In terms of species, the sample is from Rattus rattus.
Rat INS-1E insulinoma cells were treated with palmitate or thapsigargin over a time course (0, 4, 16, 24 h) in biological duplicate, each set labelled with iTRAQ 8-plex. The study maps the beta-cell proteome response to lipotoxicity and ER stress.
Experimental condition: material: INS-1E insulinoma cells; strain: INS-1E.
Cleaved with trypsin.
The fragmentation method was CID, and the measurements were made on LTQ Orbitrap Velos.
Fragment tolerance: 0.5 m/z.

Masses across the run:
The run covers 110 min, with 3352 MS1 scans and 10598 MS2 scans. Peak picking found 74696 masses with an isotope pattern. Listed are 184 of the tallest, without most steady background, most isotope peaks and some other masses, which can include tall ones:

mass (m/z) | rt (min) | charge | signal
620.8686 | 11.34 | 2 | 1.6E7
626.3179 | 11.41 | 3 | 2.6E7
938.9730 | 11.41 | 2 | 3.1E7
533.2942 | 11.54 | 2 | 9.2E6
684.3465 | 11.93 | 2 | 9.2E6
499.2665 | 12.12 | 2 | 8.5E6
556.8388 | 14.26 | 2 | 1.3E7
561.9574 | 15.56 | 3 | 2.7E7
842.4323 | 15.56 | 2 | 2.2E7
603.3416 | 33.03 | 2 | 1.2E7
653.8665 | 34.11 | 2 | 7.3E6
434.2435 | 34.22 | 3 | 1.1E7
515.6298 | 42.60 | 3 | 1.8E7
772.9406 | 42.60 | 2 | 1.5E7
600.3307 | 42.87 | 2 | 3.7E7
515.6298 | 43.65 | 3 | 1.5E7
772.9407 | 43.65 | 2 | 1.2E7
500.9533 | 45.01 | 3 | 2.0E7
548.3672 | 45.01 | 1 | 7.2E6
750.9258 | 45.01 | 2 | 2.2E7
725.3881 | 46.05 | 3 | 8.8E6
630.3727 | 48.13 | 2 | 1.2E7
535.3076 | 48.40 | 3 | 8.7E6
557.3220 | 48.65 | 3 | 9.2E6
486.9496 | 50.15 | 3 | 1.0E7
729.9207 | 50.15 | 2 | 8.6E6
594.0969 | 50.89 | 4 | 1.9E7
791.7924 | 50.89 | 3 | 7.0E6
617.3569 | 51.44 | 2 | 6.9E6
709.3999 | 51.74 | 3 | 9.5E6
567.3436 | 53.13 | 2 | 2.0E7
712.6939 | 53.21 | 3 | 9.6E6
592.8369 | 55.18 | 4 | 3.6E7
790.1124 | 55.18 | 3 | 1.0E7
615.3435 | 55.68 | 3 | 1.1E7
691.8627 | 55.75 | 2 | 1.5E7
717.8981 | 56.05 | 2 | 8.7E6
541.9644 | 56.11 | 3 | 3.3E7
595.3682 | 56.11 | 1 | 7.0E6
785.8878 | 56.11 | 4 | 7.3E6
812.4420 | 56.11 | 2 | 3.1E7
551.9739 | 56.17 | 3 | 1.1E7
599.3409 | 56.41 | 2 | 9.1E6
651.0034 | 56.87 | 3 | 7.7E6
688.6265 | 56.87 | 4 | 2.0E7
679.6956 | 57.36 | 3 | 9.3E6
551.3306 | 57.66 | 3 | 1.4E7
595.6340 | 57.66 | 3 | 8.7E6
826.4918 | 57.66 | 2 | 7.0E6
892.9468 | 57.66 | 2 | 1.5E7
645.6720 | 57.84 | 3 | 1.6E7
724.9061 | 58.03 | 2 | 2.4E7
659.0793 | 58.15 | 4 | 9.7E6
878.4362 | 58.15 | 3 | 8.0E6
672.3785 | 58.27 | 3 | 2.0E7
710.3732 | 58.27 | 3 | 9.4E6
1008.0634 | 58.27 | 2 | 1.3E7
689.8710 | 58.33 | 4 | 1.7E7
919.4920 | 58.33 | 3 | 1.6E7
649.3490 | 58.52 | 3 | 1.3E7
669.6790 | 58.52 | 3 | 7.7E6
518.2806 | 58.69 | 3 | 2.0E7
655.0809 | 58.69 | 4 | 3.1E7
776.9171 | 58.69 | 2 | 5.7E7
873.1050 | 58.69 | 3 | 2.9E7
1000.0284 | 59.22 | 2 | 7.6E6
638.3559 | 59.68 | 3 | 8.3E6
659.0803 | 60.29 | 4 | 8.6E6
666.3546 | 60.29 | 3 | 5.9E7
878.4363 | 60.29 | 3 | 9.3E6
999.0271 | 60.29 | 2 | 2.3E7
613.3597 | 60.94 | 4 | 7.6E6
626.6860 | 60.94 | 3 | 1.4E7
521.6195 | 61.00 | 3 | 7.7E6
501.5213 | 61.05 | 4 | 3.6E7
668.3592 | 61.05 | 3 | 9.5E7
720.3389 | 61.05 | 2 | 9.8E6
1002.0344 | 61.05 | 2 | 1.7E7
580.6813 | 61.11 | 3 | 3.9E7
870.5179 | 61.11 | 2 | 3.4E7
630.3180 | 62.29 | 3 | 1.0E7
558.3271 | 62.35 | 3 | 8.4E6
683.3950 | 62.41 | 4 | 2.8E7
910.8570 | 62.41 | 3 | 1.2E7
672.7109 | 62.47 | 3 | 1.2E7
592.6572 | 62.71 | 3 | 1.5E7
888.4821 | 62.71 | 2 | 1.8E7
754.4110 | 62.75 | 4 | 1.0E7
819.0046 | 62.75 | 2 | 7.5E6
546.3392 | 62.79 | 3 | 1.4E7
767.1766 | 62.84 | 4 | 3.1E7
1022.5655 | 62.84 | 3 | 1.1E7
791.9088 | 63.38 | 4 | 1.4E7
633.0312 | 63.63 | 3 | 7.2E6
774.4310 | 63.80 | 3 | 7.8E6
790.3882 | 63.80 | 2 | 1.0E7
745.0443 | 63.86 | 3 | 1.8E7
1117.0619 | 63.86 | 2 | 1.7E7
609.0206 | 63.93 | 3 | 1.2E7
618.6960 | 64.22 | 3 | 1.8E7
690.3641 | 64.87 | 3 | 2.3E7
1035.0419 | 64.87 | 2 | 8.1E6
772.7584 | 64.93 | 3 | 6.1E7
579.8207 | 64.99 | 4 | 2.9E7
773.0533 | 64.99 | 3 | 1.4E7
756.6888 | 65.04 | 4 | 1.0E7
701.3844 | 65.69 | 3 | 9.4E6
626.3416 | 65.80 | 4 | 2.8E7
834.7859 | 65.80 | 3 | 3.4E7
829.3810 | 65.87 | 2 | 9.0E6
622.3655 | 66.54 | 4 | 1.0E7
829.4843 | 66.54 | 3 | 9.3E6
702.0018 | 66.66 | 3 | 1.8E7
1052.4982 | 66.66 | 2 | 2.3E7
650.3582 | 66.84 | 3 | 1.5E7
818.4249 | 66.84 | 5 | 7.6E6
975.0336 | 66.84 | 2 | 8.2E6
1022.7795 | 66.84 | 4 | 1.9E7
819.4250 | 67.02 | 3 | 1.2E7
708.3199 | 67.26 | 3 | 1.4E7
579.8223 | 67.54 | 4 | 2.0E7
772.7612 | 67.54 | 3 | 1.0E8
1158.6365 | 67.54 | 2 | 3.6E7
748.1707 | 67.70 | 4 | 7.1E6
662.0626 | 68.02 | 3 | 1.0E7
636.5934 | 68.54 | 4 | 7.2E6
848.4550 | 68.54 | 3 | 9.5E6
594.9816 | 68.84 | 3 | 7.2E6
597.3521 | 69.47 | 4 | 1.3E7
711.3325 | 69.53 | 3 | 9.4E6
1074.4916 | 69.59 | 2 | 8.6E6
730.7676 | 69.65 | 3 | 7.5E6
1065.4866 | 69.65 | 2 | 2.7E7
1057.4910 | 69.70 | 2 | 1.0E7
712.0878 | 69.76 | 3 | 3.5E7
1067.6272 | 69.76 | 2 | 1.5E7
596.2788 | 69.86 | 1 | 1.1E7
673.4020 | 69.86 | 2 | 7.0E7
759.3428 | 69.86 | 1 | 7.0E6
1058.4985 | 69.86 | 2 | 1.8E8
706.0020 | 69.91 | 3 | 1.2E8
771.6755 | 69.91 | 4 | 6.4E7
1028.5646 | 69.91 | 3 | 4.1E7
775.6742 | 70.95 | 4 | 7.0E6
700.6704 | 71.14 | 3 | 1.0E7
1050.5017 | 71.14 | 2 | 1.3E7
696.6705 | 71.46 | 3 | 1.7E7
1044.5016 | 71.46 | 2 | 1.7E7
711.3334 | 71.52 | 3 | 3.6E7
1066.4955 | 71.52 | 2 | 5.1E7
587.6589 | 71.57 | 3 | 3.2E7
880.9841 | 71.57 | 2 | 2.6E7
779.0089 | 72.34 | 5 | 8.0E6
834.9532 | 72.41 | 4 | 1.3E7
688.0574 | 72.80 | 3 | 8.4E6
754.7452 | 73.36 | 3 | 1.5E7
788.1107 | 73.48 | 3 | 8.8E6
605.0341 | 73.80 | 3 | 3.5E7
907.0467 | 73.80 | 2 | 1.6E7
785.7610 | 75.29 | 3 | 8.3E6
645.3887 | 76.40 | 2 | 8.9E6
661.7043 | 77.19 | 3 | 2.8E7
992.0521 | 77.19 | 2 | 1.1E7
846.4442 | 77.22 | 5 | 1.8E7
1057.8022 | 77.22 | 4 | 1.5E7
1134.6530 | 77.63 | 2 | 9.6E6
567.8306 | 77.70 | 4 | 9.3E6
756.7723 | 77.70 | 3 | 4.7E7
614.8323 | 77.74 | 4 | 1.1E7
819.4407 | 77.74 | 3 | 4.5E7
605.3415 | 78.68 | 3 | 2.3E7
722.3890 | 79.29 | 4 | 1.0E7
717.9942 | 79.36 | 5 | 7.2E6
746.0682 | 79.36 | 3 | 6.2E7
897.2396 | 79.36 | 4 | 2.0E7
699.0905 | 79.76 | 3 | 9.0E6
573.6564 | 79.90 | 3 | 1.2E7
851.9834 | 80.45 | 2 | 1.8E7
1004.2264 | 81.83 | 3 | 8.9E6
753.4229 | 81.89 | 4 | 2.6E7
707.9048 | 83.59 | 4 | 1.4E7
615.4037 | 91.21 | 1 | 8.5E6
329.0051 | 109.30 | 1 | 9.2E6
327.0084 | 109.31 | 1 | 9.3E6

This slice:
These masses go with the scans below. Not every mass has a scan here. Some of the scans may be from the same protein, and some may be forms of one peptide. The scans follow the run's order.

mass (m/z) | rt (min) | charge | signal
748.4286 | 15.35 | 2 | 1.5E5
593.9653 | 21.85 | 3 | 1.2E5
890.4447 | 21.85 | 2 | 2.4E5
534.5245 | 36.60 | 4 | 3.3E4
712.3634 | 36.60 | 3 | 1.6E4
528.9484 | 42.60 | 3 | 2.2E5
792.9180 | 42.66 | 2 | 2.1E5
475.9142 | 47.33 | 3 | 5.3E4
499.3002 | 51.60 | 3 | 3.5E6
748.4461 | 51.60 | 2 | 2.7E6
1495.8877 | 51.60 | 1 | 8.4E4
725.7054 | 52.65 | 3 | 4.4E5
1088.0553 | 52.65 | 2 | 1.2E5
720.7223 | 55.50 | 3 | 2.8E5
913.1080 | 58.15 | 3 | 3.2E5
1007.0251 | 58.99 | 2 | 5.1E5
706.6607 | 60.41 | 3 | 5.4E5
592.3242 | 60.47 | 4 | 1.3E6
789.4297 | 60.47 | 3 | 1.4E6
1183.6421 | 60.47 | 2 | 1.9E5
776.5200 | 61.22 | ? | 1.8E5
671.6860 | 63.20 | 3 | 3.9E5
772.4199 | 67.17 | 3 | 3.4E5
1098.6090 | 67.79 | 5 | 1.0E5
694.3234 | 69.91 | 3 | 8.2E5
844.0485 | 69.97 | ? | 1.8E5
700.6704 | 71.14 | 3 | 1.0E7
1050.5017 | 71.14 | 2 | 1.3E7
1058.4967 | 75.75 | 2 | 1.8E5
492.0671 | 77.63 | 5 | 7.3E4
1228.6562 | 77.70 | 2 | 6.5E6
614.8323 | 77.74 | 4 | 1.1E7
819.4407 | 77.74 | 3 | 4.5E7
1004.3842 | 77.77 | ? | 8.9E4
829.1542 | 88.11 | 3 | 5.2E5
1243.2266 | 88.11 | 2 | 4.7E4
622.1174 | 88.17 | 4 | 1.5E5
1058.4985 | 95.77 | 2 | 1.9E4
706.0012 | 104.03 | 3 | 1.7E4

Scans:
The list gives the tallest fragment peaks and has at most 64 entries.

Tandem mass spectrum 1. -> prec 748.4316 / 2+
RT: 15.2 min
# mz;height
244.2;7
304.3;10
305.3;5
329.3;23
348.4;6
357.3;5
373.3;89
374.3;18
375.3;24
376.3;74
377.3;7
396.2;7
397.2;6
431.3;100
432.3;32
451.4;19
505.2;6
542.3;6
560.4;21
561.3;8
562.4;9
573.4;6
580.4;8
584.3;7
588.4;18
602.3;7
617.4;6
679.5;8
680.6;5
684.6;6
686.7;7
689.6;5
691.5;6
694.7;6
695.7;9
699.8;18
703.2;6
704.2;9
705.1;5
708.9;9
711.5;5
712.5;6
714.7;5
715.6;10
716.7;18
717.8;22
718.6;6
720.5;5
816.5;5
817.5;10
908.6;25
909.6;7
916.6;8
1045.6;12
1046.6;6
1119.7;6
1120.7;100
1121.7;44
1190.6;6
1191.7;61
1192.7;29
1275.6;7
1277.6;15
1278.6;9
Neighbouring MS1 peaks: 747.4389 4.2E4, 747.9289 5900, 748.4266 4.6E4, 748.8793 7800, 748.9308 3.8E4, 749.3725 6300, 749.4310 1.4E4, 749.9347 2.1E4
Fragment assignments: 348.4 a1, 376.3 b1, 377.3 b1 isotope, 451.4 y1, 560.4 a3, 562.4 y2-H2O, 580.4 y2, 588.4 b3, 679.5 y3, 689.6 b4, 817.5 b5, 908.6 y5, 909.6 y5 isotope, 916.6 b6, 1045.6 b7, 1046.6 b7 isotope, 1120.7 y7, 1121.7 y7 isotope
Assignment: [+304.2054]-APDTQVEK[+304.2054]
Match probability: 0.99
Close rivals: nothing close
Source protein: Similar to mKIAA1924 protein (Predicted), isoform CRA_a (RGD1561785_predicted, A6HD69, Rattus norvegicus)

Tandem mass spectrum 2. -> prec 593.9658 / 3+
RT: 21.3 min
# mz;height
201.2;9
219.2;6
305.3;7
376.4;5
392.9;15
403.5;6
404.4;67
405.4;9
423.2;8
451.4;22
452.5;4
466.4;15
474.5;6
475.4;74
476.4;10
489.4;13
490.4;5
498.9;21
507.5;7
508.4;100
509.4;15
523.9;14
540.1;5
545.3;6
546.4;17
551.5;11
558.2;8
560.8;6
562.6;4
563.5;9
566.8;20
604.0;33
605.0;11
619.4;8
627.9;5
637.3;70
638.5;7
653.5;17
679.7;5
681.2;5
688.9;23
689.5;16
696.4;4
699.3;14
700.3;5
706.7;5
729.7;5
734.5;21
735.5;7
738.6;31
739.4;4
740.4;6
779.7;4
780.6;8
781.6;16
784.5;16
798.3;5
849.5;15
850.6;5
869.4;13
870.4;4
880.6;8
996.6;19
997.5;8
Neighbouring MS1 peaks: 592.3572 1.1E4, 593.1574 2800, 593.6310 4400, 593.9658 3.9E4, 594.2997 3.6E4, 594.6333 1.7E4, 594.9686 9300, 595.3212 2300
Fragment assignments: 376.4 a1, 392.9 y4 2+, 404.4 b1, 405.4 b1 isotope, 451.4 y1, 452.5 y1 isotope, 466.4 y5 2+, 475.4 b2, 476.4 b2 isotope, 498.9 b6 2+, 508.4 y2, 509.4 y2 isotope, 523.9 y6 2+, 546.4 a3, 563.5 b7-H2O 2+, 604.0 y7 2+, 619.4 y3-H2O, 627.9 b8-H2O 2+, 653.5 y8 2+, 688.9 y9 2+, 734.5 b4, 735.5 b4 isotope, 784.5 y4, 849.5 b5, 850.6 b5 isotope, 996.6 b6, 997.5 b6 isotope
Assignment: [+304.2054]-VAVC[+57.0215]DM[+15.9949]M[+15.9949]EGK[+304.2054]
Match probability: 0.99
Close rivals: nothing close
Source protein: Ubiquitin-conjugating enzyme E2 Z (Ube2z, Q3B7D1, Rattus norvegicus)

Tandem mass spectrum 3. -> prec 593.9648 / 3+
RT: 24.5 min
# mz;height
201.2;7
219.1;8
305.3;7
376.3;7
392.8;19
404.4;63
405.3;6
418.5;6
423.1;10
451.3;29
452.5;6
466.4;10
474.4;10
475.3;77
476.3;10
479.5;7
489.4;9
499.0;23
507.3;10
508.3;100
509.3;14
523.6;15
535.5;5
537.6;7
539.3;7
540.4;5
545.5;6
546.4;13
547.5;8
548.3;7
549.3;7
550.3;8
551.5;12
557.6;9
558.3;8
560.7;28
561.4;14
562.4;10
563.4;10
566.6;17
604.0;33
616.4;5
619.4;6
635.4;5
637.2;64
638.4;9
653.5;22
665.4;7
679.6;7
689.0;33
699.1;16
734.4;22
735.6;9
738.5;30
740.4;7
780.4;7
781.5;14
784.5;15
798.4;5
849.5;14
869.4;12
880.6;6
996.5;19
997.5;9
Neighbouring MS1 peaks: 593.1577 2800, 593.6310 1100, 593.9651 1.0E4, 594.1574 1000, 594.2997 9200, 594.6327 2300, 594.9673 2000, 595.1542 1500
Same precursor as scan 2, but 3 min later. Recurring here: that scan's y2, y4, y4 2+, y5 2+, y6 2+, y7 2+, y8 2+ and y9 2+.
Fragment assignments: 376.3 a1, 392.8 y4 2+, 404.4 b1, 405.3 b1 isotope, 451.3 y1, 452.5 y1 isotope, 466.4 y5 2+, 475.3 b2, 476.3 b2 isotope, 499.0 b6 2+, 508.3 y2, 509.3 y2 isotope, 523.6 y6 2+, 546.4 a3, 563.4 b7-H2O 2+, 604.0 y7 2+, 619.4 y3-H2O, 637.2 b8 2+, 653.5 y8 2+, 665.4 b9 2+, 689.0 y9 2+, 734.4 b4, 735.6 b4 isotope, 784.5 y4, 849.5 b5, 996.5 b6, 997.5 b6 isotope
Assignment: [+304.2054]-VAVC[+57.0215]DM[+15.9949]M[+15.9949]EGK[+304.2054]
Match probability: 0.99
Close rivals: nothing close
Source protein: Ubiquitin-conjugating enzyme E2 Z (Ube2z, Q3B7D1, Rattus norvegicus)

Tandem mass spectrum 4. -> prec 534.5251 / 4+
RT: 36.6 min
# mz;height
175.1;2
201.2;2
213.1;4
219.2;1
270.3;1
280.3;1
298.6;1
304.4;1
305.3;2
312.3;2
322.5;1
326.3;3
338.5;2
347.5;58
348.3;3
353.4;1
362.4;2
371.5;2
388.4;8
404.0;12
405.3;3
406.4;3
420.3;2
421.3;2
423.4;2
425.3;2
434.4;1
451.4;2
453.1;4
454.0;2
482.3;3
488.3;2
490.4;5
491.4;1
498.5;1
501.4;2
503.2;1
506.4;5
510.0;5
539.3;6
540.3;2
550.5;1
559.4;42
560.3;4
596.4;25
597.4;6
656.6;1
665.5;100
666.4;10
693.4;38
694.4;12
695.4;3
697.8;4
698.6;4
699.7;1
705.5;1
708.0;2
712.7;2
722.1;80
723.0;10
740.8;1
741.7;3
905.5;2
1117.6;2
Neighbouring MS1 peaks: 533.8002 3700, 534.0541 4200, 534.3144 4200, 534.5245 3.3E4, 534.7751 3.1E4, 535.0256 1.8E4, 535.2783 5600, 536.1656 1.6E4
Fragment assignments: 175.1 y1, 213.1 y3 2+, 347.5 y7 2+, 404.0 y8 2+, 406.4 a1, 425.3 y3, 482.3 y4, 510.0 y10 2+, 539.3 y5, 540.3 y5 isotope, 559.4 b7 2+, 596.4 y6, 597.4 y6 isotope, 665.5 b9 2+, 693.4 y7, 694.4 y7 isotope, 722.1 b10 2+
Assignment: [+304.2054]-ERDAEPDPDLPGGGLHR
Match probability: 0.99
Close rivals: nothing close
Source protein: Zinc finger protein 593 (Zfp593, F7FMG9, Rattus norvegicus)

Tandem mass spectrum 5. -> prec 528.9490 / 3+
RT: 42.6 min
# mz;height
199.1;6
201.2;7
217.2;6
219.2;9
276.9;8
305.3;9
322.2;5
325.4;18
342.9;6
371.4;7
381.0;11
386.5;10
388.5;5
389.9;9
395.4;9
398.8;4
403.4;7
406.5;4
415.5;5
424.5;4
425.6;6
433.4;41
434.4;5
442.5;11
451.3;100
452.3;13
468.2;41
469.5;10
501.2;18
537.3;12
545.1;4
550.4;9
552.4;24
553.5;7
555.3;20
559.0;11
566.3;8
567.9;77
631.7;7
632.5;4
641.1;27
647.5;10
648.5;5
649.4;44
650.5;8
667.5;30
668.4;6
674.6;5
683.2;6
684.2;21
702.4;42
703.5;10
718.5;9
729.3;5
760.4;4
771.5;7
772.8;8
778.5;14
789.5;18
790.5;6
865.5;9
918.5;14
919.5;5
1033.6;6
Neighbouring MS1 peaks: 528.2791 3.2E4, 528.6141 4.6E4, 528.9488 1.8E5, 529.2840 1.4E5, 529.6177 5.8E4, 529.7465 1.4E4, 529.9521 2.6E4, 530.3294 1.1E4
Fragment assignments: 276.9 y2 2+, 386.5 b4-H2O 2+, 389.9 y4-H2O 2+, 395.4 b4 2+, 398.8 y4 2+, 433.4 y1-H2O, 442.5 y5 2+, 451.3 y1, 452.3 y1 isotope, 468.2 b1, 537.3 b2-H2O, 550.4 y7-H2O 2+, 552.4 y2, 553.5 y2 isotope, 555.3 b2, 559.0 b7-H2O 2+, 567.9 b7 2+, 649.4 y3-H2O, 667.5 y3, 668.4 y3 isotope, 702.4 b3, 703.5 b3 isotope, 771.5 b4-H2O, 789.5 b4, 790.5 b4 isotope, 865.5 y5-H2O, 918.5 b5, 919.5 b5 isotope, 1033.6 b6
Assignment: [+304.2054]-YSFSEDTK[+304.2054]
Match probability: 0.99
Close rivals: nothing close
Source protein: Sorbin and SH3 domain-containing protein 1 (Fragments) (Sorbs1, P84109, Rattus norvegicus)

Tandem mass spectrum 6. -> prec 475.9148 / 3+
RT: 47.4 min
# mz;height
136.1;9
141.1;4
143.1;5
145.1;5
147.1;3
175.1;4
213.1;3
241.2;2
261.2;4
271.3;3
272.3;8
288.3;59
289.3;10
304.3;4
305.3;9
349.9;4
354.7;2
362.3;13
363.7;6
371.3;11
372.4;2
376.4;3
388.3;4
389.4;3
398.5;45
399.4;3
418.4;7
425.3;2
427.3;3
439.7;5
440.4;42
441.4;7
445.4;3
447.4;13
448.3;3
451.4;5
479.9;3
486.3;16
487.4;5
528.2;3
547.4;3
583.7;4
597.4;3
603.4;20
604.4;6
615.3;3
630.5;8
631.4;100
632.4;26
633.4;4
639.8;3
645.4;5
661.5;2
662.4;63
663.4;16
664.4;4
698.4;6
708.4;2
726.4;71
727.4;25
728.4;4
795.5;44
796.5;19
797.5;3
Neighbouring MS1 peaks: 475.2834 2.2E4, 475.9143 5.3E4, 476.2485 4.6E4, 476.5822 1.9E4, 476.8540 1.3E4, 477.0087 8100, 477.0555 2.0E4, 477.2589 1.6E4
Fragment assignments: none made
Assignment: unidentified

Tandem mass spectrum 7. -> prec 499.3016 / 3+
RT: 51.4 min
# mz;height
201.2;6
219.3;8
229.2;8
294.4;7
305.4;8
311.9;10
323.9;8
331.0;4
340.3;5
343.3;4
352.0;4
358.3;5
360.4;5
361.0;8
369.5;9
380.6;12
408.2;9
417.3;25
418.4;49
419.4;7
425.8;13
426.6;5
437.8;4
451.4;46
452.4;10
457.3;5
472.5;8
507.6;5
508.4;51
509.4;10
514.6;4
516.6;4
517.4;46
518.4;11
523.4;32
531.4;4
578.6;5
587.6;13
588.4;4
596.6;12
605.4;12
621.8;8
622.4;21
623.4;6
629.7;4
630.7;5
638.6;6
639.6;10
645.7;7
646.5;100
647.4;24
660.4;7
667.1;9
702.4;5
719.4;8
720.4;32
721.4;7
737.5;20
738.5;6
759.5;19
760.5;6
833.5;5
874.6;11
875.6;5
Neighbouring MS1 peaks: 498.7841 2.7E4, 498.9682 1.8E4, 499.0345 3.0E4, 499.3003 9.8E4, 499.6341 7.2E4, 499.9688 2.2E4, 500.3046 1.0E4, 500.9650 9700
Fragment assignments: 311.9 y3 2+, 323.9 b3 2+, 369.5 y4 2+, 380.6 b4 2+, 418.4 b1, 419.4 b1 isotope, 425.8 y5 2+, 451.4 y1, 452.4 y1 isotope, 508.4 y2, 509.4 y2 isotope, 517.4 b2, 518.4 b2 isotope, 523.4 b7 2+, 605.4 y3-NH3, 622.4 y3, 623.4 y3 isotope, 646.5 b3, 647.4 b3 isotope, 720.4 y4-NH3, 721.4 y4-NH3 isotope, 737.5 y4, 738.5 y4 isotope, 759.5 b4, 760.5 b4 isotope, 833.5 y5-NH3, 874.6 b5, 875.6 b5 isotope
Assignment: [+304.2054]-LVEIDNGK[+304.2054]
Match probability: 0.99
Close rivals: nothing close
Source protein: Prelamin-A/C (Lmna, P48679, Rattus norvegicus)

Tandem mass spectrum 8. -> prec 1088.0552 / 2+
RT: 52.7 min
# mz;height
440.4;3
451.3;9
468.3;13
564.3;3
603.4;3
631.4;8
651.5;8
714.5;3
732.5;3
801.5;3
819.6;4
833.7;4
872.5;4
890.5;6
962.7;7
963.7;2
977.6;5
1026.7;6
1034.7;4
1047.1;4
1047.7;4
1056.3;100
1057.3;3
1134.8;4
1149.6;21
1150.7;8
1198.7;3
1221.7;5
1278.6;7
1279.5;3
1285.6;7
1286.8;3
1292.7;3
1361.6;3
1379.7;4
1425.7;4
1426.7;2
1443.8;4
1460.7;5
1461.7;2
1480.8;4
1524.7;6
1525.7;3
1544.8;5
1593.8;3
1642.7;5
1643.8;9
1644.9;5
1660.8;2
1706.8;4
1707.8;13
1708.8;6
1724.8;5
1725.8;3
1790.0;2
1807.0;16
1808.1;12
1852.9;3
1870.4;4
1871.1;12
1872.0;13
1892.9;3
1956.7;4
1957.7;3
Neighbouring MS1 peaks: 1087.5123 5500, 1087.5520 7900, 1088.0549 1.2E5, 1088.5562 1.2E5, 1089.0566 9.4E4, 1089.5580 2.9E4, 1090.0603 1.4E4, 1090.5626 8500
Fragment assignments: 440.4 a1, 451.3 y1, 468.3 b1, 564.3 y2, 603.4 a2, 631.4 b2, 651.5 y3, 714.5 b3-H2O, 801.5 b4-H2O, 819.6 b4, 872.5 b5-H2O, 890.5 b5, 977.6 b6, 1026.7 y6, 1149.6 b8, 1150.7 b8 isotope, 1198.7 y8, 1278.6 b9, 1279.5 b9 isotope, 1285.6 y9, 1286.8 y9 isotope, 1425.7 b10, 1443.8 y11, 1524.7 b11, 1525.7 b11 isotope, 1544.8 y12, 1593.8 b12-H2O, 1706.8 b13-H2O, 1707.8 y13, 1708.8 y13 isotope, 1724.8 b13, 1725.8 b13 isotope
Assignment: [+304.2054]-YYTSASGDEM[+15.9949]VSLK[+304.2054]
Match probability: 0.99
Close rivals: nothing close
Source protein: Heat shock protein HSP 90-alpha (Hsp90aa1, P82995, Rattus norvegicus)

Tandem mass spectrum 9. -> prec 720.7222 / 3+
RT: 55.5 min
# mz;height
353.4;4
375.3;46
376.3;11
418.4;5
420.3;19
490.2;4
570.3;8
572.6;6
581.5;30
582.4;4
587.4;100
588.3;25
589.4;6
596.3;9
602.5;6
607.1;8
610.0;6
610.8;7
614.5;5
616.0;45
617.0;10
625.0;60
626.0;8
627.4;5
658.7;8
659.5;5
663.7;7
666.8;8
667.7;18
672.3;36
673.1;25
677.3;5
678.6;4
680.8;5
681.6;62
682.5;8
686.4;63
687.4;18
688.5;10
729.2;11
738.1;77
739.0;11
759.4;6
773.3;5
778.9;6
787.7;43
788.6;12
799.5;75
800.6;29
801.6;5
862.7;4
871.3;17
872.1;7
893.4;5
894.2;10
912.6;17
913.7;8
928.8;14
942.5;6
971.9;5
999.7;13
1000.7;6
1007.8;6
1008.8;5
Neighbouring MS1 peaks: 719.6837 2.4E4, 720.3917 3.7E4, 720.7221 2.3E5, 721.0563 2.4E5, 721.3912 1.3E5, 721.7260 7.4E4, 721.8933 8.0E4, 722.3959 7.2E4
Fragment assignments: 375.3 y3, 376.3 y3 isotope, 420.3 b1, 570.3 y5-NH3, 581.5 b8 2+, 587.4 y5, 588.3 y5 isotope, 616.0 b9-H2O 2+, 625.0 b9 2+, 681.6 b10 2+, 686.4 y6, 738.1 b11 2+, 787.7 b12 2+, 799.5 y7, 800.6 y7 isotope, 871.3 y16 2+, 912.6 y8, 913.7 y8 isotope, 999.7 y9, 1000.7 y9 isotope
Assignment: [+304.2054]-DREPGTSNSLLVPDSLR
Match probability: 0.99
Close rivals: nothing close
Source protein: TLE family member 1, transcriptional corepressor (Tle1, A0A8I6AT29, Rattus norvegicus)

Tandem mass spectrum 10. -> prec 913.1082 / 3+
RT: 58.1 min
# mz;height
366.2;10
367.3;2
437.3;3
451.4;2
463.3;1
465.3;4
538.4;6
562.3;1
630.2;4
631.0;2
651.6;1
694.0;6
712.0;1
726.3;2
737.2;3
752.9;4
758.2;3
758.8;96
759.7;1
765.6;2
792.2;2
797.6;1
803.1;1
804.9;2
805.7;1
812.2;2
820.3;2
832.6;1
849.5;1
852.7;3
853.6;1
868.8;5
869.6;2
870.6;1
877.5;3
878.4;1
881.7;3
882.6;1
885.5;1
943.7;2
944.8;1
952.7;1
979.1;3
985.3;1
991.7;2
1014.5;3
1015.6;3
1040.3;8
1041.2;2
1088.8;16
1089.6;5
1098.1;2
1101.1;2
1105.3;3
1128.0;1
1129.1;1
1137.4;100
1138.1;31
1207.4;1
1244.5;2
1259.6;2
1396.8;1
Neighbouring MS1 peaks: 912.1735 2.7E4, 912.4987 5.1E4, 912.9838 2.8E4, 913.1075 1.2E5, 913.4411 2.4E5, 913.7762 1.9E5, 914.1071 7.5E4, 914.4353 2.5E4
Fragment assignments: 366.2 b3, 367.3 b3 isotope, 437.3 a4, 465.3 b4, 538.4 y2, 694.0 y15 3+, 758.8 y17 3+, 852.7 y5, 853.6 y5 isotope, 991.7 y14 2+, 1040.3 y15 2+, 1088.8 y16 2+, 1137.4 y17 2+
Assignment: SYDVPPPPM[+15.9949]EPDHPFYSNISK[+304.2054]
Match probability: 0.90
Close rivals: nothing close
Source protein: Phosphoglycerate mutase 1 (Pgam1, P25113, Rattus norvegicus)

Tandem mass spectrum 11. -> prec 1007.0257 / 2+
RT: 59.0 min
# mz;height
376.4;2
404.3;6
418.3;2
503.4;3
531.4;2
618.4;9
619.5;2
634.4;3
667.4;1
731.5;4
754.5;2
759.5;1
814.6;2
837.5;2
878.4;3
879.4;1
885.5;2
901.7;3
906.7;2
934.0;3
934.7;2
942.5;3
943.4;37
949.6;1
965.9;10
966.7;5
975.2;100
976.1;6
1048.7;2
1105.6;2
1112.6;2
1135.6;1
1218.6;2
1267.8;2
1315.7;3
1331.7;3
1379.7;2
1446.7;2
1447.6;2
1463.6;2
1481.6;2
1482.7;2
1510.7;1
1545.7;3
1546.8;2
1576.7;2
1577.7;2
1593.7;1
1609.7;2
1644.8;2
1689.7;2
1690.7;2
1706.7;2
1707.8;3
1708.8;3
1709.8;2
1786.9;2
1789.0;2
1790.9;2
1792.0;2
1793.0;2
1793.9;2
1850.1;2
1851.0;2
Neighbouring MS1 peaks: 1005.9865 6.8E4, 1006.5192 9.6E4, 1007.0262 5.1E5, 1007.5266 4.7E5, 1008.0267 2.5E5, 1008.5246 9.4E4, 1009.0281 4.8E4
Fragment assignments: 404.3 b1, 503.4 b2, 618.4 b3, 619.5 b3 isotope, 667.4 y3, 731.5 b4, 878.4 b5, 879.4 b5 isotope, 901.7 y5, 949.6 b6, 1112.6 b7, 1609.7 y11
Assignment: [+304.2054]-VVDLM[+15.9949]AYM[+31.9898]ASK[+304.2054]E
Match probability: 0.40
Close rivals: nothing close
Source protein: Glyceraldehyde-3-phosphate dehydrogenase (Gapdh, P04797, Rattus norvegicus), if the peptide is right

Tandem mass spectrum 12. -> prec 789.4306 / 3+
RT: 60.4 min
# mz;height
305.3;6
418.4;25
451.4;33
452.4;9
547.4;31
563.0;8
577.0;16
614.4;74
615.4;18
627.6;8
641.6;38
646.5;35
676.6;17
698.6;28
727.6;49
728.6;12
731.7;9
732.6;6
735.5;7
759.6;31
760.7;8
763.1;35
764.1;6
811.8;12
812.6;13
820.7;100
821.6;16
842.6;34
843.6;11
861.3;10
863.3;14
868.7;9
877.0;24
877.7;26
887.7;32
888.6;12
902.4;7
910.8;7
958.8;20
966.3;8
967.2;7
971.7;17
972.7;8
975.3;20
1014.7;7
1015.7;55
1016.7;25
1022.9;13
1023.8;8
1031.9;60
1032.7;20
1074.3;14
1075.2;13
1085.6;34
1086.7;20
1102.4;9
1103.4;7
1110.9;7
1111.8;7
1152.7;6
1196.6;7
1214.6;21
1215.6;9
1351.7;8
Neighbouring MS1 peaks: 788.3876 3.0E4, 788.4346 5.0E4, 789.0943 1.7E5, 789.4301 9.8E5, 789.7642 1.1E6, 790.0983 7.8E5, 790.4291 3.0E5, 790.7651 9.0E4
Fragment assignments: 418.4 b1, 451.4 y1, 452.4 y1 isotope, 547.4 b2, 577.0 b7 2+, 614.4 y2, 615.4 y2 isotope, 641.6 b8 2+, 646.5 b3, 676.6 y8 2+, 698.6 b9 2+, 727.6 y3, 728.6 y3 isotope, 759.6 b4, 760.7 b4 isotope, 763.1 b10 2+, 820.7 b11 2+, 842.6 y4, 843.6 y4 isotope, 861.3 y11 2+, 877.0 b12 2+, 887.7 b5, 888.6 b5 isotope, 910.8 y12 2+, 958.8 b13 2+, 971.7 y5, 972.7 y5 isotope, 975.3 y13 2+, 1015.7 b6, 1016.7 b6 isotope, 1085.6 y6, 1086.7 y6 isotope, 1152.7 b7, 1196.6 y7-H2O, 1214.6 y7, 1215.6 y7 isotope, 1351.7 y8
Assignment: [+304.2054]-IEVLQQHENEDIYK[+304.2054]
Match probability: 0.99
Close rivals: nothing close
Source protein: Importin subunit alpha (Kpna3, Q56R18, Rattus norvegicus)

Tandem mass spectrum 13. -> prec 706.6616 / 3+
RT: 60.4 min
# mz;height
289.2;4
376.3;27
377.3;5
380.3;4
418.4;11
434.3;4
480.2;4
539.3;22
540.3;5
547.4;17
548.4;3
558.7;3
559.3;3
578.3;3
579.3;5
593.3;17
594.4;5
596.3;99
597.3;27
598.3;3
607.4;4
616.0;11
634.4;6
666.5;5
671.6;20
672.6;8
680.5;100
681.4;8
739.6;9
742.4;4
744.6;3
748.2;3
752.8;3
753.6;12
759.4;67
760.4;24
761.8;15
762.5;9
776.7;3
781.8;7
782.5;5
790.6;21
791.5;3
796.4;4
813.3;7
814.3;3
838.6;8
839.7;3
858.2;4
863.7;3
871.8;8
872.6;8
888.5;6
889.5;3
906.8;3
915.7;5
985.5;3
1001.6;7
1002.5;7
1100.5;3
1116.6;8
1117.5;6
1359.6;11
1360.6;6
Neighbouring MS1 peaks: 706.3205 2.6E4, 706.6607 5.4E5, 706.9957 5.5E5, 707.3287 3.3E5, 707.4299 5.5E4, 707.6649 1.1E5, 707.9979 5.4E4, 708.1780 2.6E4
Fragment assignments: 289.2 y2, 376.3 y3, 377.3 y3 isotope, 380.3 y6 2+, 539.3 y4, 540.3 y4 isotope, 547.4 b2-H2O, 548.4 b2-H2O isotope, 559.3 y9 2+, 578.3 y5-H2O, 579.3 y5-NH3, 596.3 y5, 597.3 y5 isotope, 616.0 b7 2+, 634.4 b3-H2O, 671.6 b8-H2O 2+, 680.5 b8 2+, 742.4 y6-NH3, 759.4 y6, 760.4 y6 isotope, 761.8 b9 2+, 790.6 b10 2+, 838.6 b4, 839.7 b4 isotope, 871.8 b11 2+, 888.5 y7, 889.5 y7 isotope, 985.5 y8-NH3, 1001.6 b5, 1116.6 b6, 1359.6 b8, 1360.6 b8 isotope
Assignment: [+304.2054]-FISWYDNEYGYSNR
Match probability: 0.90
Close rivals: nothing close
Source protein: a variant or close relative of Glyceraldehyde-3-phosphate dehydrogenase (Gapdh, P04797, Rattus norvegicus)

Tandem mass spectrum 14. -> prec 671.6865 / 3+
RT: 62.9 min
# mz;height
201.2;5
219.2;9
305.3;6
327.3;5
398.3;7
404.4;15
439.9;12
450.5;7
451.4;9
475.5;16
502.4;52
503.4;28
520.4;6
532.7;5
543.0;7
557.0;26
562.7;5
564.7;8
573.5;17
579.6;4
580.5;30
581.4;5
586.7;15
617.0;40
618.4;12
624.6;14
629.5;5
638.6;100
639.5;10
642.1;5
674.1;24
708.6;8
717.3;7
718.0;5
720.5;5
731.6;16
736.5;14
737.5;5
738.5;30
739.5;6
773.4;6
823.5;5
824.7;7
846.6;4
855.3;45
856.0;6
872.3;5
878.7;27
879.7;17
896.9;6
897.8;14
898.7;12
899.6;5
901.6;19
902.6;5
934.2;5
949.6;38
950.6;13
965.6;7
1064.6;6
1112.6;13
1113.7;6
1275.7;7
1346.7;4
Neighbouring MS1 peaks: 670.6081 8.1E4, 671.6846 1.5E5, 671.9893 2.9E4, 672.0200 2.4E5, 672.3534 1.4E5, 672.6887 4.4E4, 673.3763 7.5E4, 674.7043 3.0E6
Fragment assignments: 404.4 b1, 439.9 b5 2+, 451.4 y5 2+, 475.5 a2 or b6 2+, 557.0 b7 2+, 580.5 y2, 581.4 y2 isotope, 618.4 b3, 629.5 b8-H2O 2+, 638.6 b8 2+, 642.1 y8 2+, 674.1 b9 2+, 708.6 b10-H2O 2+, 720.5 y4-H2O, 731.6 b4, 738.5 y4, 739.5 y4 isotope, 878.7 b5, 879.7 b5 isotope, 901.6 y5, 902.6 y5 isotope, 949.6 b6, 950.6 b6 isotope, 1064.6 y6, 1112.6 b7, 1113.7 b7 isotope, 1275.7 b8, 1346.7 b9
Assignment: [+304.2054]-VVDLM[+15.9949]AYM[+31.9898]ASK[+304.2054]E
Match probability: 0.90
Close rivals: nothing close
Source protein: Glyceraldehyde-3-phosphate dehydrogenase (Gapdh, P04797, Rattus norvegicus)

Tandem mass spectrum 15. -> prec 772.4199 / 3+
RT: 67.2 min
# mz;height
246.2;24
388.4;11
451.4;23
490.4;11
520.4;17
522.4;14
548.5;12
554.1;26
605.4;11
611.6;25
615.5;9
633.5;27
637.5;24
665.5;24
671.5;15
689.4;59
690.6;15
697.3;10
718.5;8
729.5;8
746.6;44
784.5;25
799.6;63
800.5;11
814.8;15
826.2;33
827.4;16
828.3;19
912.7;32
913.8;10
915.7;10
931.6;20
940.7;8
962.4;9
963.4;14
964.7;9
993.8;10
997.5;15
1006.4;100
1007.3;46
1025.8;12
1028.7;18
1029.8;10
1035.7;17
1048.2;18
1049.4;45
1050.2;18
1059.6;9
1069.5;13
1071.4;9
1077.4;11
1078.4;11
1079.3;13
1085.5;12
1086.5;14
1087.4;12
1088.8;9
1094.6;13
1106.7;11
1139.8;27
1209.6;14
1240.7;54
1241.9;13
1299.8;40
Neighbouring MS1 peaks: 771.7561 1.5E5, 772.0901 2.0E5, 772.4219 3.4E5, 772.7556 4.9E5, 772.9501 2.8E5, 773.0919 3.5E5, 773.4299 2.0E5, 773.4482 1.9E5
Fragment assignments: 490.4 b7 2+, 522.4 a3 or y10 3+, 554.1 y6 2+, 605.4 b9 2+, 611.6 y7 2+, 665.5 b4, 826.2 y11 2+, 962.4 y14 2+ or b7-NH3, 993.8 y5, 1071.4 b14 2+, 1088.8 y6-H2O, 1094.6 b8, 1106.7 y6, 1209.6 b9
Assignment: [+304.2054]-SSADSNLDDIC[+57.0215]K[+304.2054]LLR
Match probability: 0.90
Close rivals: nothing close
Source protein: WASH complex subunit 5 (Washc5, A0A8I6AFP0, Rattus norvegicus)

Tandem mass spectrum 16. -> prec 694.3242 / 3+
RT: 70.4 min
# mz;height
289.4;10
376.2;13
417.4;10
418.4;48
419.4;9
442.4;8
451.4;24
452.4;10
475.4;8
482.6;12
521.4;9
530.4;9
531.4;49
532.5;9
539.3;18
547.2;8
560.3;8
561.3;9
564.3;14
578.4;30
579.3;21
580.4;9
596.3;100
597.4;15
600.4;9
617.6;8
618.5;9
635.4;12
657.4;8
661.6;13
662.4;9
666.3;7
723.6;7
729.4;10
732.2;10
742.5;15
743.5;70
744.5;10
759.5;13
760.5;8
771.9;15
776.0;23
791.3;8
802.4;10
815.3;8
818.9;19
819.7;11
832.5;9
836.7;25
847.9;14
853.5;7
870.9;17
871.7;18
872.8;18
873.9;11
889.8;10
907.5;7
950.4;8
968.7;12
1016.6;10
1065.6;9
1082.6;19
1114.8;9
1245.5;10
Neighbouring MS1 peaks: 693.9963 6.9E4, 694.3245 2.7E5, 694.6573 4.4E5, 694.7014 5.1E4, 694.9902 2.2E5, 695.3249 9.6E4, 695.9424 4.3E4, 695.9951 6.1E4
Fragment assignments: 376.2 y3, 418.4 b1, 419.4 b1 isotope, 531.4 b2, 532.5 b2 isotope, 539.3 y4, 596.3 y5, 618.5 b3, 743.5 b9 2+, 771.9 b10 2+, 776.0 y12 2+, 832.5 y13 2+, 853.5 b11 2+
Assignment: [+304.2054]-LISWC[+57.0215]DNEYGYSNR
Match probability: 0.95
Close rivals: nothing close
Source protein: a variant or close relative of Glyceraldehyde-3-phosphate dehydrogenase (Gapdh, P04797, Rattus norvegicus)

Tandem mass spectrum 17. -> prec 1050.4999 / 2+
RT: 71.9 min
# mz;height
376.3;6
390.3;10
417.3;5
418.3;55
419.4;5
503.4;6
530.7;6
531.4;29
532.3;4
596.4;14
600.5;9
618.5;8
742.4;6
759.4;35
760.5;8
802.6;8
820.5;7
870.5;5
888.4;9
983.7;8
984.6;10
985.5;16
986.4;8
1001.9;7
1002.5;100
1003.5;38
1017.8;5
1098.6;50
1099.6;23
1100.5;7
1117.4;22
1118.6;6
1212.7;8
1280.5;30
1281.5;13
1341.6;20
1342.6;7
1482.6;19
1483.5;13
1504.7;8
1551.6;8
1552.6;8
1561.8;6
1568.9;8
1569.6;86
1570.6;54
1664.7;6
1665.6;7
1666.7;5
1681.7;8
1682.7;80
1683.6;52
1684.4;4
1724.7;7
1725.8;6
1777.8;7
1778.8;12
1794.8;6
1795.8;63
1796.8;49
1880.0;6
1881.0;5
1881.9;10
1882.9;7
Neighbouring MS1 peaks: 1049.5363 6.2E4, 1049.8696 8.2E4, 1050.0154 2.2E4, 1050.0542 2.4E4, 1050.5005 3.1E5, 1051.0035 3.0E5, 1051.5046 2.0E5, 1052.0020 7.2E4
Fragment assignments: 376.3 y3, 390.3 a1, 418.3 b1, 419.4 b1 isotope, 503.4 a2, 531.4 b2, 532.3 b2 isotope, 596.4 y5, 600.5 b3-H2O, 618.5 b3, 759.4 y6, 760.5 y6 isotope, 802.6 b4-H2O, 820.5 b4, 870.5 y7-H2O, 888.4 y7, 983.7 b5, 985.5 y8-NH3, 986.4 y8-NH3 isotope, 1002.5 y8, 1003.5 y8 isotope, 1098.6 b6, 1099.6 b6 isotope, 1117.4 y9, 1118.6 y9 isotope, 1212.7 b7, 1280.5 y10, 1281.5 y10 isotope, 1341.6 b8, 1342.6 b8 isotope, 1482.6 y11, 1483.5 y11 isotope, 1504.7 b9, 1551.6 y12-H2O, 1552.6 y12-NH3, 1561.8 b10, 1569.6 y12, 1570.6 y12 isotope, 1664.7 y13-H2O, 1682.7 y13, 1683.6 y13 isotope, 1724.7 b11, 1725.8 b11 isotope, 1794.8 b12-NH3
Assignment: [+304.2054]-LISW[+15.9949]YDNEYGYSNR
Match probability: 0.90
Close rivals: nothing close
Source protein: Glyceraldehyde-3-phosphate dehydrogenase (Gapdh, P04797, Rattus norvegicus)

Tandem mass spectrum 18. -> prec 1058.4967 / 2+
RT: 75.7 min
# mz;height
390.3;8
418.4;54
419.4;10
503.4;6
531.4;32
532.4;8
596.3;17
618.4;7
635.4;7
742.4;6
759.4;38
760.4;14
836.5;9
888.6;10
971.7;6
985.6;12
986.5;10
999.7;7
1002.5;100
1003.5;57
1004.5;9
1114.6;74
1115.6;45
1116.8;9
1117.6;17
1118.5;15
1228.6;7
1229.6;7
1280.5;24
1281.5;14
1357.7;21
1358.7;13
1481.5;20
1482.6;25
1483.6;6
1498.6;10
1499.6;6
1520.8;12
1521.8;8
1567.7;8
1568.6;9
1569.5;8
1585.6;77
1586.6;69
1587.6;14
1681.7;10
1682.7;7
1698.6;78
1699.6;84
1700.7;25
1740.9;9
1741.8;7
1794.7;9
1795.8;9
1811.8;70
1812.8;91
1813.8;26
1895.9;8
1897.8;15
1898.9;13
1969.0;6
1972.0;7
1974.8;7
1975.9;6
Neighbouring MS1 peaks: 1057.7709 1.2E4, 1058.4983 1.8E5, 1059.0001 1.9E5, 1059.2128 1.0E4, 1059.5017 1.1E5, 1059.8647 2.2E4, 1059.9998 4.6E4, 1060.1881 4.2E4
Against scan 17, the neutral mass is about 15.99 Da heavier. Recurring here: that scan's b2, b3, y5, y6, y7, y8, y9 and y10. Shifted by that mass: scan 17's b4 to 836.5, b5 to 999.7, b6 to 1114.6, b7 to 1228.6, b8 to 1357.7.
Fragment assignments: 390.3 a1, 418.4 b1, 419.4 b1 isotope, 503.4 a2, 531.4 b2, 532.4 b2 isotope, 596.3 y5, 618.4 b3, 742.4 y6-NH3, 759.4 y6, 760.4 y6 isotope, 836.5 b4, 888.6 y7, 971.7 a5, 999.7 b5, 1002.5 y8, 1003.5 y8 isotope, 1114.6 b6, 1115.6 b6 isotope, 1117.6 y9, 1118.5 y9 isotope, 1228.6 b7, 1280.5 y10, 1281.5 y10 isotope, 1357.7 b8, 1358.7 b8 isotope, 1481.5 y11-NH3, 1498.6 y11, 1499.6 y11 isotope, 1520.8 b9, 1521.8 b9 isotope, 1567.7 y12-H2O, 1568.6 y12-NH3, 1569.5 y12-NH3 isotope, 1585.6 y12, 1586.6 y12 isotope, 1681.7 y13-NH3, 1682.7 y13-NH3 isotope, 1698.6 y13, 1699.6 y13 isotope, 1740.9 b11, 1741.8 b11 isotope
Assignment: [+304.2054]-LISW[+31.9898]YDNEYGYSNR
Match probability: 0.90
Close rivals: nothing close
Source protein: Glyceraldehyde-3-phosphate dehydrogenase (Gapdh, P04797, Rattus norvegicus)

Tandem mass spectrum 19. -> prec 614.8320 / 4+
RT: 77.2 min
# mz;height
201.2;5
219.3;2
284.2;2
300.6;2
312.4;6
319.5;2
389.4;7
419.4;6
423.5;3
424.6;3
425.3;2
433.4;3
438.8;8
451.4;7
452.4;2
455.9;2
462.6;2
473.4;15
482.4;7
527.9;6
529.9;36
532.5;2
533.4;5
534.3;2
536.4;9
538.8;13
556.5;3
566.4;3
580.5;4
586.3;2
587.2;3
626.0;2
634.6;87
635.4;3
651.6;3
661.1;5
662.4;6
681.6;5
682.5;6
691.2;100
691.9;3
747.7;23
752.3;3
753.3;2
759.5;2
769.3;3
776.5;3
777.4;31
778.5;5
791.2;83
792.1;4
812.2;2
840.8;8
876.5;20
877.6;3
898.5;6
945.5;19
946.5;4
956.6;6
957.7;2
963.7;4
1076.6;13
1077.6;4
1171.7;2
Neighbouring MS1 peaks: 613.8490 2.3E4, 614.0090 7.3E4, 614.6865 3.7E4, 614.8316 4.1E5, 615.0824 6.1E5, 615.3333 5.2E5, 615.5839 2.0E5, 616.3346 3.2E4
Fragment assignments: 312.4 y2, 419.4 b1, 438.8 b5 2+, 533.4 b2, 534.3 b2 isotope, 538.8 b7 2+, 634.6 y11 2+, 662.4 b3, 691.2 y12 2+, 747.7 y13 2+, 777.4 b4, 778.5 b4 isotope, 791.2 y14 2+, 840.8 y15 2+, 876.5 b5, 877.6 b5 isotope, 945.5 b6-H2O, 963.7 b6, 1076.6 b7, 1077.6 b7 isotope, 1171.7 b8-H2O
Assignment: [+304.2054]-NNEDVSIIPPLFTVSVDHR
Match probability: 0.99
Close rivals: nothing close
Source protein: Translocon-associated protein subunit delta (Ssr4, Q07984, Rattus norvegicus)

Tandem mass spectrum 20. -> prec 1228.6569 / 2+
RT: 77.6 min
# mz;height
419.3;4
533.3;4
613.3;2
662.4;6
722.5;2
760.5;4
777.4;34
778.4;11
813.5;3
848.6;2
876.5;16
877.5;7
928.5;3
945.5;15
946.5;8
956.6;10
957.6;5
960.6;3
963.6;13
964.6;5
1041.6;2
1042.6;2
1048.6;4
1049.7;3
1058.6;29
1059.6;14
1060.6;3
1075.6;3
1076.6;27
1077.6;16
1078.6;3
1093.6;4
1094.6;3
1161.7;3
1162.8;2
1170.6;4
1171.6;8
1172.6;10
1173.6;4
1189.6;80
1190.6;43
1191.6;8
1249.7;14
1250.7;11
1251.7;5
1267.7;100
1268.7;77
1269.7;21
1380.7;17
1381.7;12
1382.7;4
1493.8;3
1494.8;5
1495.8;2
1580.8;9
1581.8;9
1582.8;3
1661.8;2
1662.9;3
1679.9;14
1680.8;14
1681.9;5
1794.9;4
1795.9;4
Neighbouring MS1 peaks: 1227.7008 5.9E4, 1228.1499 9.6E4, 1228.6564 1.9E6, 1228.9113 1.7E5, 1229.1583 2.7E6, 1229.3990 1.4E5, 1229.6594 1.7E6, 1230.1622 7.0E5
Same neutral mass as scan 19, at another charge and at about the same time. Shared peaks include that scan's b1, b2, b3, b4, b5, b6 and b7.
Fragment assignments: 419.3 b1, 533.3 b2, 613.3 y5, 662.4 b3, 760.5 b4-NH3, 777.4 b4, 778.4 b4 isotope, 813.5 y7, 848.6 a5, 876.5 b5, 877.5 b5 isotope, 945.5 b6-H2O, 960.6 y8, 963.6 b6, 964.6 b6 isotope, 1048.6 a7, 1058.6 b7-H2O, 1076.6 b7, 1077.6 b7 isotope, 1161.7 a8, 1170.6 y10, 1171.6 b8-H2O, 1172.6 b8-NH3, 1173.6 b8-NH3 isotope, 1189.6 b8, 1190.6 b8 isotope, 1249.7 y11-H2O, 1250.7 y11-H2O isotope, 1267.7 y11, 1268.7 y11 isotope, 1380.7 y12, 1381.7 y12 isotope, 1493.8 y13, 1580.8 y14, 1581.8 y14 isotope, 1661.8 y15-H2O, 1662.9 y15-NH3, 1679.9 y15, 1680.8 y15 isotope, 1794.9 y16, 1795.9 y16 isotope
Assignment: [+304.2054]-NNEDVSIIPPLFTVSVDHR
Match probability: 0.99
Close rivals: nothing close
Source protein: Translocon-associated protein subunit delta (Ssr4, Q07984, Rattus norvegicus)

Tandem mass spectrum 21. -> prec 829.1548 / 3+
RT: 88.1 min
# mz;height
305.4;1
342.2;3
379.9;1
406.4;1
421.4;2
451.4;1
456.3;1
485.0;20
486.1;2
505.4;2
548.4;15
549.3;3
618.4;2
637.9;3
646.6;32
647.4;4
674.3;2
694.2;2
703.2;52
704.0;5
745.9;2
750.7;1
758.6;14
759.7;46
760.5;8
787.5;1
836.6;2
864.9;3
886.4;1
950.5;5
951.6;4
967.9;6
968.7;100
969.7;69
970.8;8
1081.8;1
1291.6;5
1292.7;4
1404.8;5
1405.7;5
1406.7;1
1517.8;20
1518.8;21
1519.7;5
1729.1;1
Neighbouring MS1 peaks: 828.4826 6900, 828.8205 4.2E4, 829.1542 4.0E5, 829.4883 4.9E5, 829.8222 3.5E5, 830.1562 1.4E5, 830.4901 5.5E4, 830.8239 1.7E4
Fragment assignments: 485.0 y6 2+, 548.4 y2, 549.3 y2 isotope, 618.4 b3, 646.6 b8 2+, 703.2 b9 2+, 758.6 y4, 759.7 b10 2+, 836.6 b4, 864.9 b12 2+, 950.5 b5, 968.7 y6, 1291.6 b8, 1292.7 b8 isotope, 1404.8 b9, 1405.7 b9 isotope, 1517.8 b10, 1518.8 y11-NH3, 1519.7 y11-NH3 isotope
Assignment: [+304.2054]-TVLW[+31.9898]NPEDLIPLPIPK[+304.2054]
Match probability: 0.90
Close rivals: nothing close
Source protein: Zinc finger CCCH-type containing 4 (Zc3h4, A0A8I6G746, Rattus norvegicus)

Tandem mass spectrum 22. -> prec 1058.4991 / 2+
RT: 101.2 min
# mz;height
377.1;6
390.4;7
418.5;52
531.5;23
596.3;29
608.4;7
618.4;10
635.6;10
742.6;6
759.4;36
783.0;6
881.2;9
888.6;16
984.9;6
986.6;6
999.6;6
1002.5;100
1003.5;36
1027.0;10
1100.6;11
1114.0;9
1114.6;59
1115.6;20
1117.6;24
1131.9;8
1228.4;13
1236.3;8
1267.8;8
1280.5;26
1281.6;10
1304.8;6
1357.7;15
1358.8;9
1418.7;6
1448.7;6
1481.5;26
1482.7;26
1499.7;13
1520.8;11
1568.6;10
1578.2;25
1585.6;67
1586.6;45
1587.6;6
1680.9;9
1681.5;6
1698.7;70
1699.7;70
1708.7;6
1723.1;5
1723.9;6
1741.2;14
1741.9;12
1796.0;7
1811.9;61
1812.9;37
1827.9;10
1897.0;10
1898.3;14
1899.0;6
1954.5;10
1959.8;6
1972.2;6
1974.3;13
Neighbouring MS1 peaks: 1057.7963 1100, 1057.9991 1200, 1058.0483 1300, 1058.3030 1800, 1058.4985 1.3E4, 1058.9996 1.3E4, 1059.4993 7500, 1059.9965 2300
The same precursor as scan 18, but 25 min later. Shared peaks include that scan's y5, y6, y7, y8, y9, y10, y12 and y13.
Fragment assignments: 390.4 a1, 418.5 b1, 531.5 b2, 596.3 y5, 618.4 b3, 742.6 y6-NH3, 759.4 y6, 888.6 y7, 999.6 b5, 1002.5 y8, 1003.5 y8 isotope, 1100.6 y9-NH3, 1114.6 b6, 1115.6 b6 isotope, 1117.6 y9, 1228.4 b7, 1280.5 y10, 1281.6 y10 isotope, 1357.7 b8, 1358.8 b8 isotope, 1481.5 y11-NH3, 1482.7 y11-NH3 isotope, 1520.8 b9, 1568.6 y12-NH3, 1585.6 y12, 1586.6 y12 isotope, 1680.9 y13-H2O, 1698.7 y13, 1699.7 y13 isotope, 1723.1 b11-H2O, 1723.9 b11-NH3, 1827.9 b12
Assignment: [+304.2054]-LISW[+31.9898]YDNEYGYSNR
Match probability: 0.90
Close rivals: nothing close
Source protein: Glyceraldehyde-3-phosphate dehydrogenase (Gapdh, P04797, Rattus norvegicus)

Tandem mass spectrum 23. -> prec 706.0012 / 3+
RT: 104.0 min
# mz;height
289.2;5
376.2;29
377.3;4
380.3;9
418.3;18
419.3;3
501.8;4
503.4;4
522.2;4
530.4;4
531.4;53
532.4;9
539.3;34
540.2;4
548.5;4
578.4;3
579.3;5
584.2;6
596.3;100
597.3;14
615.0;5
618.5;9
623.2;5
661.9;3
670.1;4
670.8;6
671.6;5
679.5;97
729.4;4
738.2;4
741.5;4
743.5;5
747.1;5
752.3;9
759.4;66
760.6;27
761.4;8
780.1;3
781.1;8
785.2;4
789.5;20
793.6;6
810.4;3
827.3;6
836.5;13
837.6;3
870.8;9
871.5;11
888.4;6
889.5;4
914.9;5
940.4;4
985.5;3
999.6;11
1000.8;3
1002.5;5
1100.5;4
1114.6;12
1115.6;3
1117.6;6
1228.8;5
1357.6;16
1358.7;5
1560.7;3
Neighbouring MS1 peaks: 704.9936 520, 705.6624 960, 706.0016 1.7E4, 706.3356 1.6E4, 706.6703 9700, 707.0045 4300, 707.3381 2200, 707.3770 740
The same neutral mass as scan 22, at another charge, but 3 min later. Recurring here: scan 22's b6, b7, b8, y5, y6, y7, y8 and y9.
Fragment assignments: 289.2 y2, 376.2 y3, 377.3 y3 isotope, 380.3 y6 2+, 418.3 b1, 419.3 b1 isotope, 501.8 y8 2+, 503.4 a2, 522.2 y4-NH3, 531.4 b2, 532.4 b2 isotope, 539.3 y4, 540.2 y4 isotope, 578.4 y5-H2O, 579.3 y5-NH3, 596.3 y5, 597.3 y5 isotope, 615.0 b7 2+, 618.5 b3, 679.5 b8 2+, 752.3 b9-H2O 2+ or b9-NH3 2+, 759.4 y6, 760.6 y6 isotope, 789.5 b10 2+, 793.6 y12 2+, 836.5 b4, 837.6 b4 isotope, 870.8 b11 2+, 888.4 y7, 889.5 y7 isotope, 999.6 b5, 1002.5 y8, 1114.6 b6, 1115.6 b6 isotope, 1117.6 y9, 1228.8 b7, 1357.6 b8, 1358.7 b8 isotope
Assignment: [+304.2054]-LISW[+31.9898]YDNEYGYSNR
Match probability: 0.90
Close rivals: nothing close
Source protein: Glyceraldehyde-3-phosphate dehydrogenase (Gapdh, P04797, Rattus norvegicus)

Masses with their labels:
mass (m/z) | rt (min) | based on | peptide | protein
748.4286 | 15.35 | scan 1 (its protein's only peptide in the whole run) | [+304.2054]-APDTQVEK[+304.2054] | Similar to mKIAA1924 protein (Predicted), isoform CRA_a (A6HD69) (rests on one peptide)
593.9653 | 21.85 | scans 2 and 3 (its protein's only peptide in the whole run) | [+304.2054]-VAVC[+57.0215]DM[+15.9949]M[+15.9949]EGK[+304.2054] | Ube2z (rests on one peptide)
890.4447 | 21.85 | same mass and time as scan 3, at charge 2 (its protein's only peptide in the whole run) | [+304.2054]-VAVC[+57.0215]DM[+15.9949]M[+15.9949]EGK[+304.2054] | Ube2z (rests on one peptide)
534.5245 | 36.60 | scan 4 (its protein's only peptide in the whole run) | [+304.2054]-ERDAEPDPDLPGGGLHR | Zfp593 (rests on one peptide)
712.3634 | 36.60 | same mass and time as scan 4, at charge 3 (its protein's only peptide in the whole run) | [+304.2054]-ERDAEPDPDLPGGGLHR | Zfp593 (rests on one peptide)
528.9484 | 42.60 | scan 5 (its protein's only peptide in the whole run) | [+304.2054]-YSFSEDTK[+304.2054] | Sorbs1 (rests on one peptide)
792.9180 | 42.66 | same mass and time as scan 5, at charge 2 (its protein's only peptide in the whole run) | [+304.2054]-YSFSEDTK[+304.2054] | Sorbs1 (rests on one peptide)
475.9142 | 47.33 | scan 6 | no label | -
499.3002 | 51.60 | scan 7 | [+304.2054]-LVEIDNGK[+304.2054] | Lmna
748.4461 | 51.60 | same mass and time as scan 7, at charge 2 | [+304.2054]-LVEIDNGK[+304.2054] | Lmna
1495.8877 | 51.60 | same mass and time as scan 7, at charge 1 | [+304.2054]-LVEIDNGK[+304.2054] | Lmna
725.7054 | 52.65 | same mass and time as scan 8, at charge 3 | [+304.2054]-YYTSASGDEM[+15.9949]VSLK[+304.2054] | Hsp90aa1
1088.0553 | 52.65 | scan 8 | [+304.2054]-YYTSASGDEM[+15.9949]VSLK[+304.2054] | Hsp90aa1
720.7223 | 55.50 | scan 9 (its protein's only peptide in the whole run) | [+304.2054]-DREPGTSNSLLVPDSLR | Tle1 (rests on one peptide)
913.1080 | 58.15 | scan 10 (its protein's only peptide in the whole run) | SYDVPPPPM[+15.9949]EPDHPFYSNISK[+304.2054] | Pgam1 (rests on one peptide)
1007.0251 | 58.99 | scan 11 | [+304.2054]-VVDLM[+15.9949]AYM[+31.9898]ASK[+304.2054]E (only a guess) | Gapdh, if the peptide is right
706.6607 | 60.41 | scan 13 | [+304.2054]-FISWYDNEYGYSNR | a variant or close relative of Gapdh
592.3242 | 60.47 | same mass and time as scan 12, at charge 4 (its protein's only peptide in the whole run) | [+304.2054]-IEVLQQHENEDIYK[+304.2054] | Kpna3 (rests on one peptide)
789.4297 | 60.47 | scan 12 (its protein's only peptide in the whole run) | [+304.2054]-IEVLQQHENEDIYK[+304.2054] | Kpna3 (rests on one peptide)
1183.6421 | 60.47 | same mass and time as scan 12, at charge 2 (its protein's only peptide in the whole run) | [+304.2054]-IEVLQQHENEDIYK[+304.2054] | Kpna3 (rests on one peptide)
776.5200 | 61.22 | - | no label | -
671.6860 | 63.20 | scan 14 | [+304.2054]-VVDLM[+15.9949]AYM[+31.9898]ASK[+304.2054]E | Gapdh
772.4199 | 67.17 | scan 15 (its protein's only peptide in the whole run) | [+304.2054]-SSADSNLDDIC[+57.0215]K[+304.2054]LLR | Washc5 (rests on one peptide)
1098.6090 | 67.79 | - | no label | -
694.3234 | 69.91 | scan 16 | [+304.2054]-LISWC[+57.0215]DNEYGYSNR | a variant or close relative of Gapdh
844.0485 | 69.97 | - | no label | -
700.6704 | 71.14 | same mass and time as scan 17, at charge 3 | [+304.2054]-LISW[+15.9949]YDNEYGYSNR | Gapdh
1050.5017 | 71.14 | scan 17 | [+304.2054]-LISW[+15.9949]YDNEYGYSNR | Gapdh
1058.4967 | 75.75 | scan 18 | [+304.2054]-LISW[+31.9898]YDNEYGYSNR | Gapdh
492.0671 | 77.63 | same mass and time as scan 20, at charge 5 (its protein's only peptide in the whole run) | [+304.2054]-NNEDVSIIPPLFTVSVDHR | Ssr4 (rests on one peptide)
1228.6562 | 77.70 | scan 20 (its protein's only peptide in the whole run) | [+304.2054]-NNEDVSIIPPLFTVSVDHR | Ssr4 (rests on one peptide)
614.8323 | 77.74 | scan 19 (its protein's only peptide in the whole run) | [+304.2054]-NNEDVSIIPPLFTVSVDHR | Ssr4 (rests on one peptide)
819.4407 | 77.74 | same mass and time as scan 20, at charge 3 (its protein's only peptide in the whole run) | [+304.2054]-NNEDVSIIPPLFTVSVDHR | Ssr4 (rests on one peptide)
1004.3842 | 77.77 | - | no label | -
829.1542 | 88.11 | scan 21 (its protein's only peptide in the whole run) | [+304.2054]-TVLW[+31.9898]NPEDLIPLPIPK[+304.2054] | Zc3h4 (rests on one peptide)
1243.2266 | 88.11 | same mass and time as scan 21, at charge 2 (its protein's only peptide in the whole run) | [+304.2054]-TVLW[+31.9898]NPEDLIPLPIPK[+304.2054] | Zc3h4 (rests on one peptide)
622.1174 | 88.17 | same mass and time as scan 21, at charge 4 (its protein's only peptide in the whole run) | [+304.2054]-TVLW[+31.9898]NPEDLIPLPIPK[+304.2054] | Zc3h4 (rests on one peptide)
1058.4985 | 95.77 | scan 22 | [+304.2054]-LISW[+31.9898]YDNEYGYSNR | Gapdh
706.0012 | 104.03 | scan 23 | [+304.2054]-LISW[+31.9898]YDNEYGYSNR | Gapdh

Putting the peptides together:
- Scans 13, 14, 16, 17, 18, 22 and 23: 4 peptides of Glyceraldehyde-3-phosphate dehydrogenase (Gapdh, P04797, Rattus norvegicus) or of its close relatives. Scan 11 may belong here too.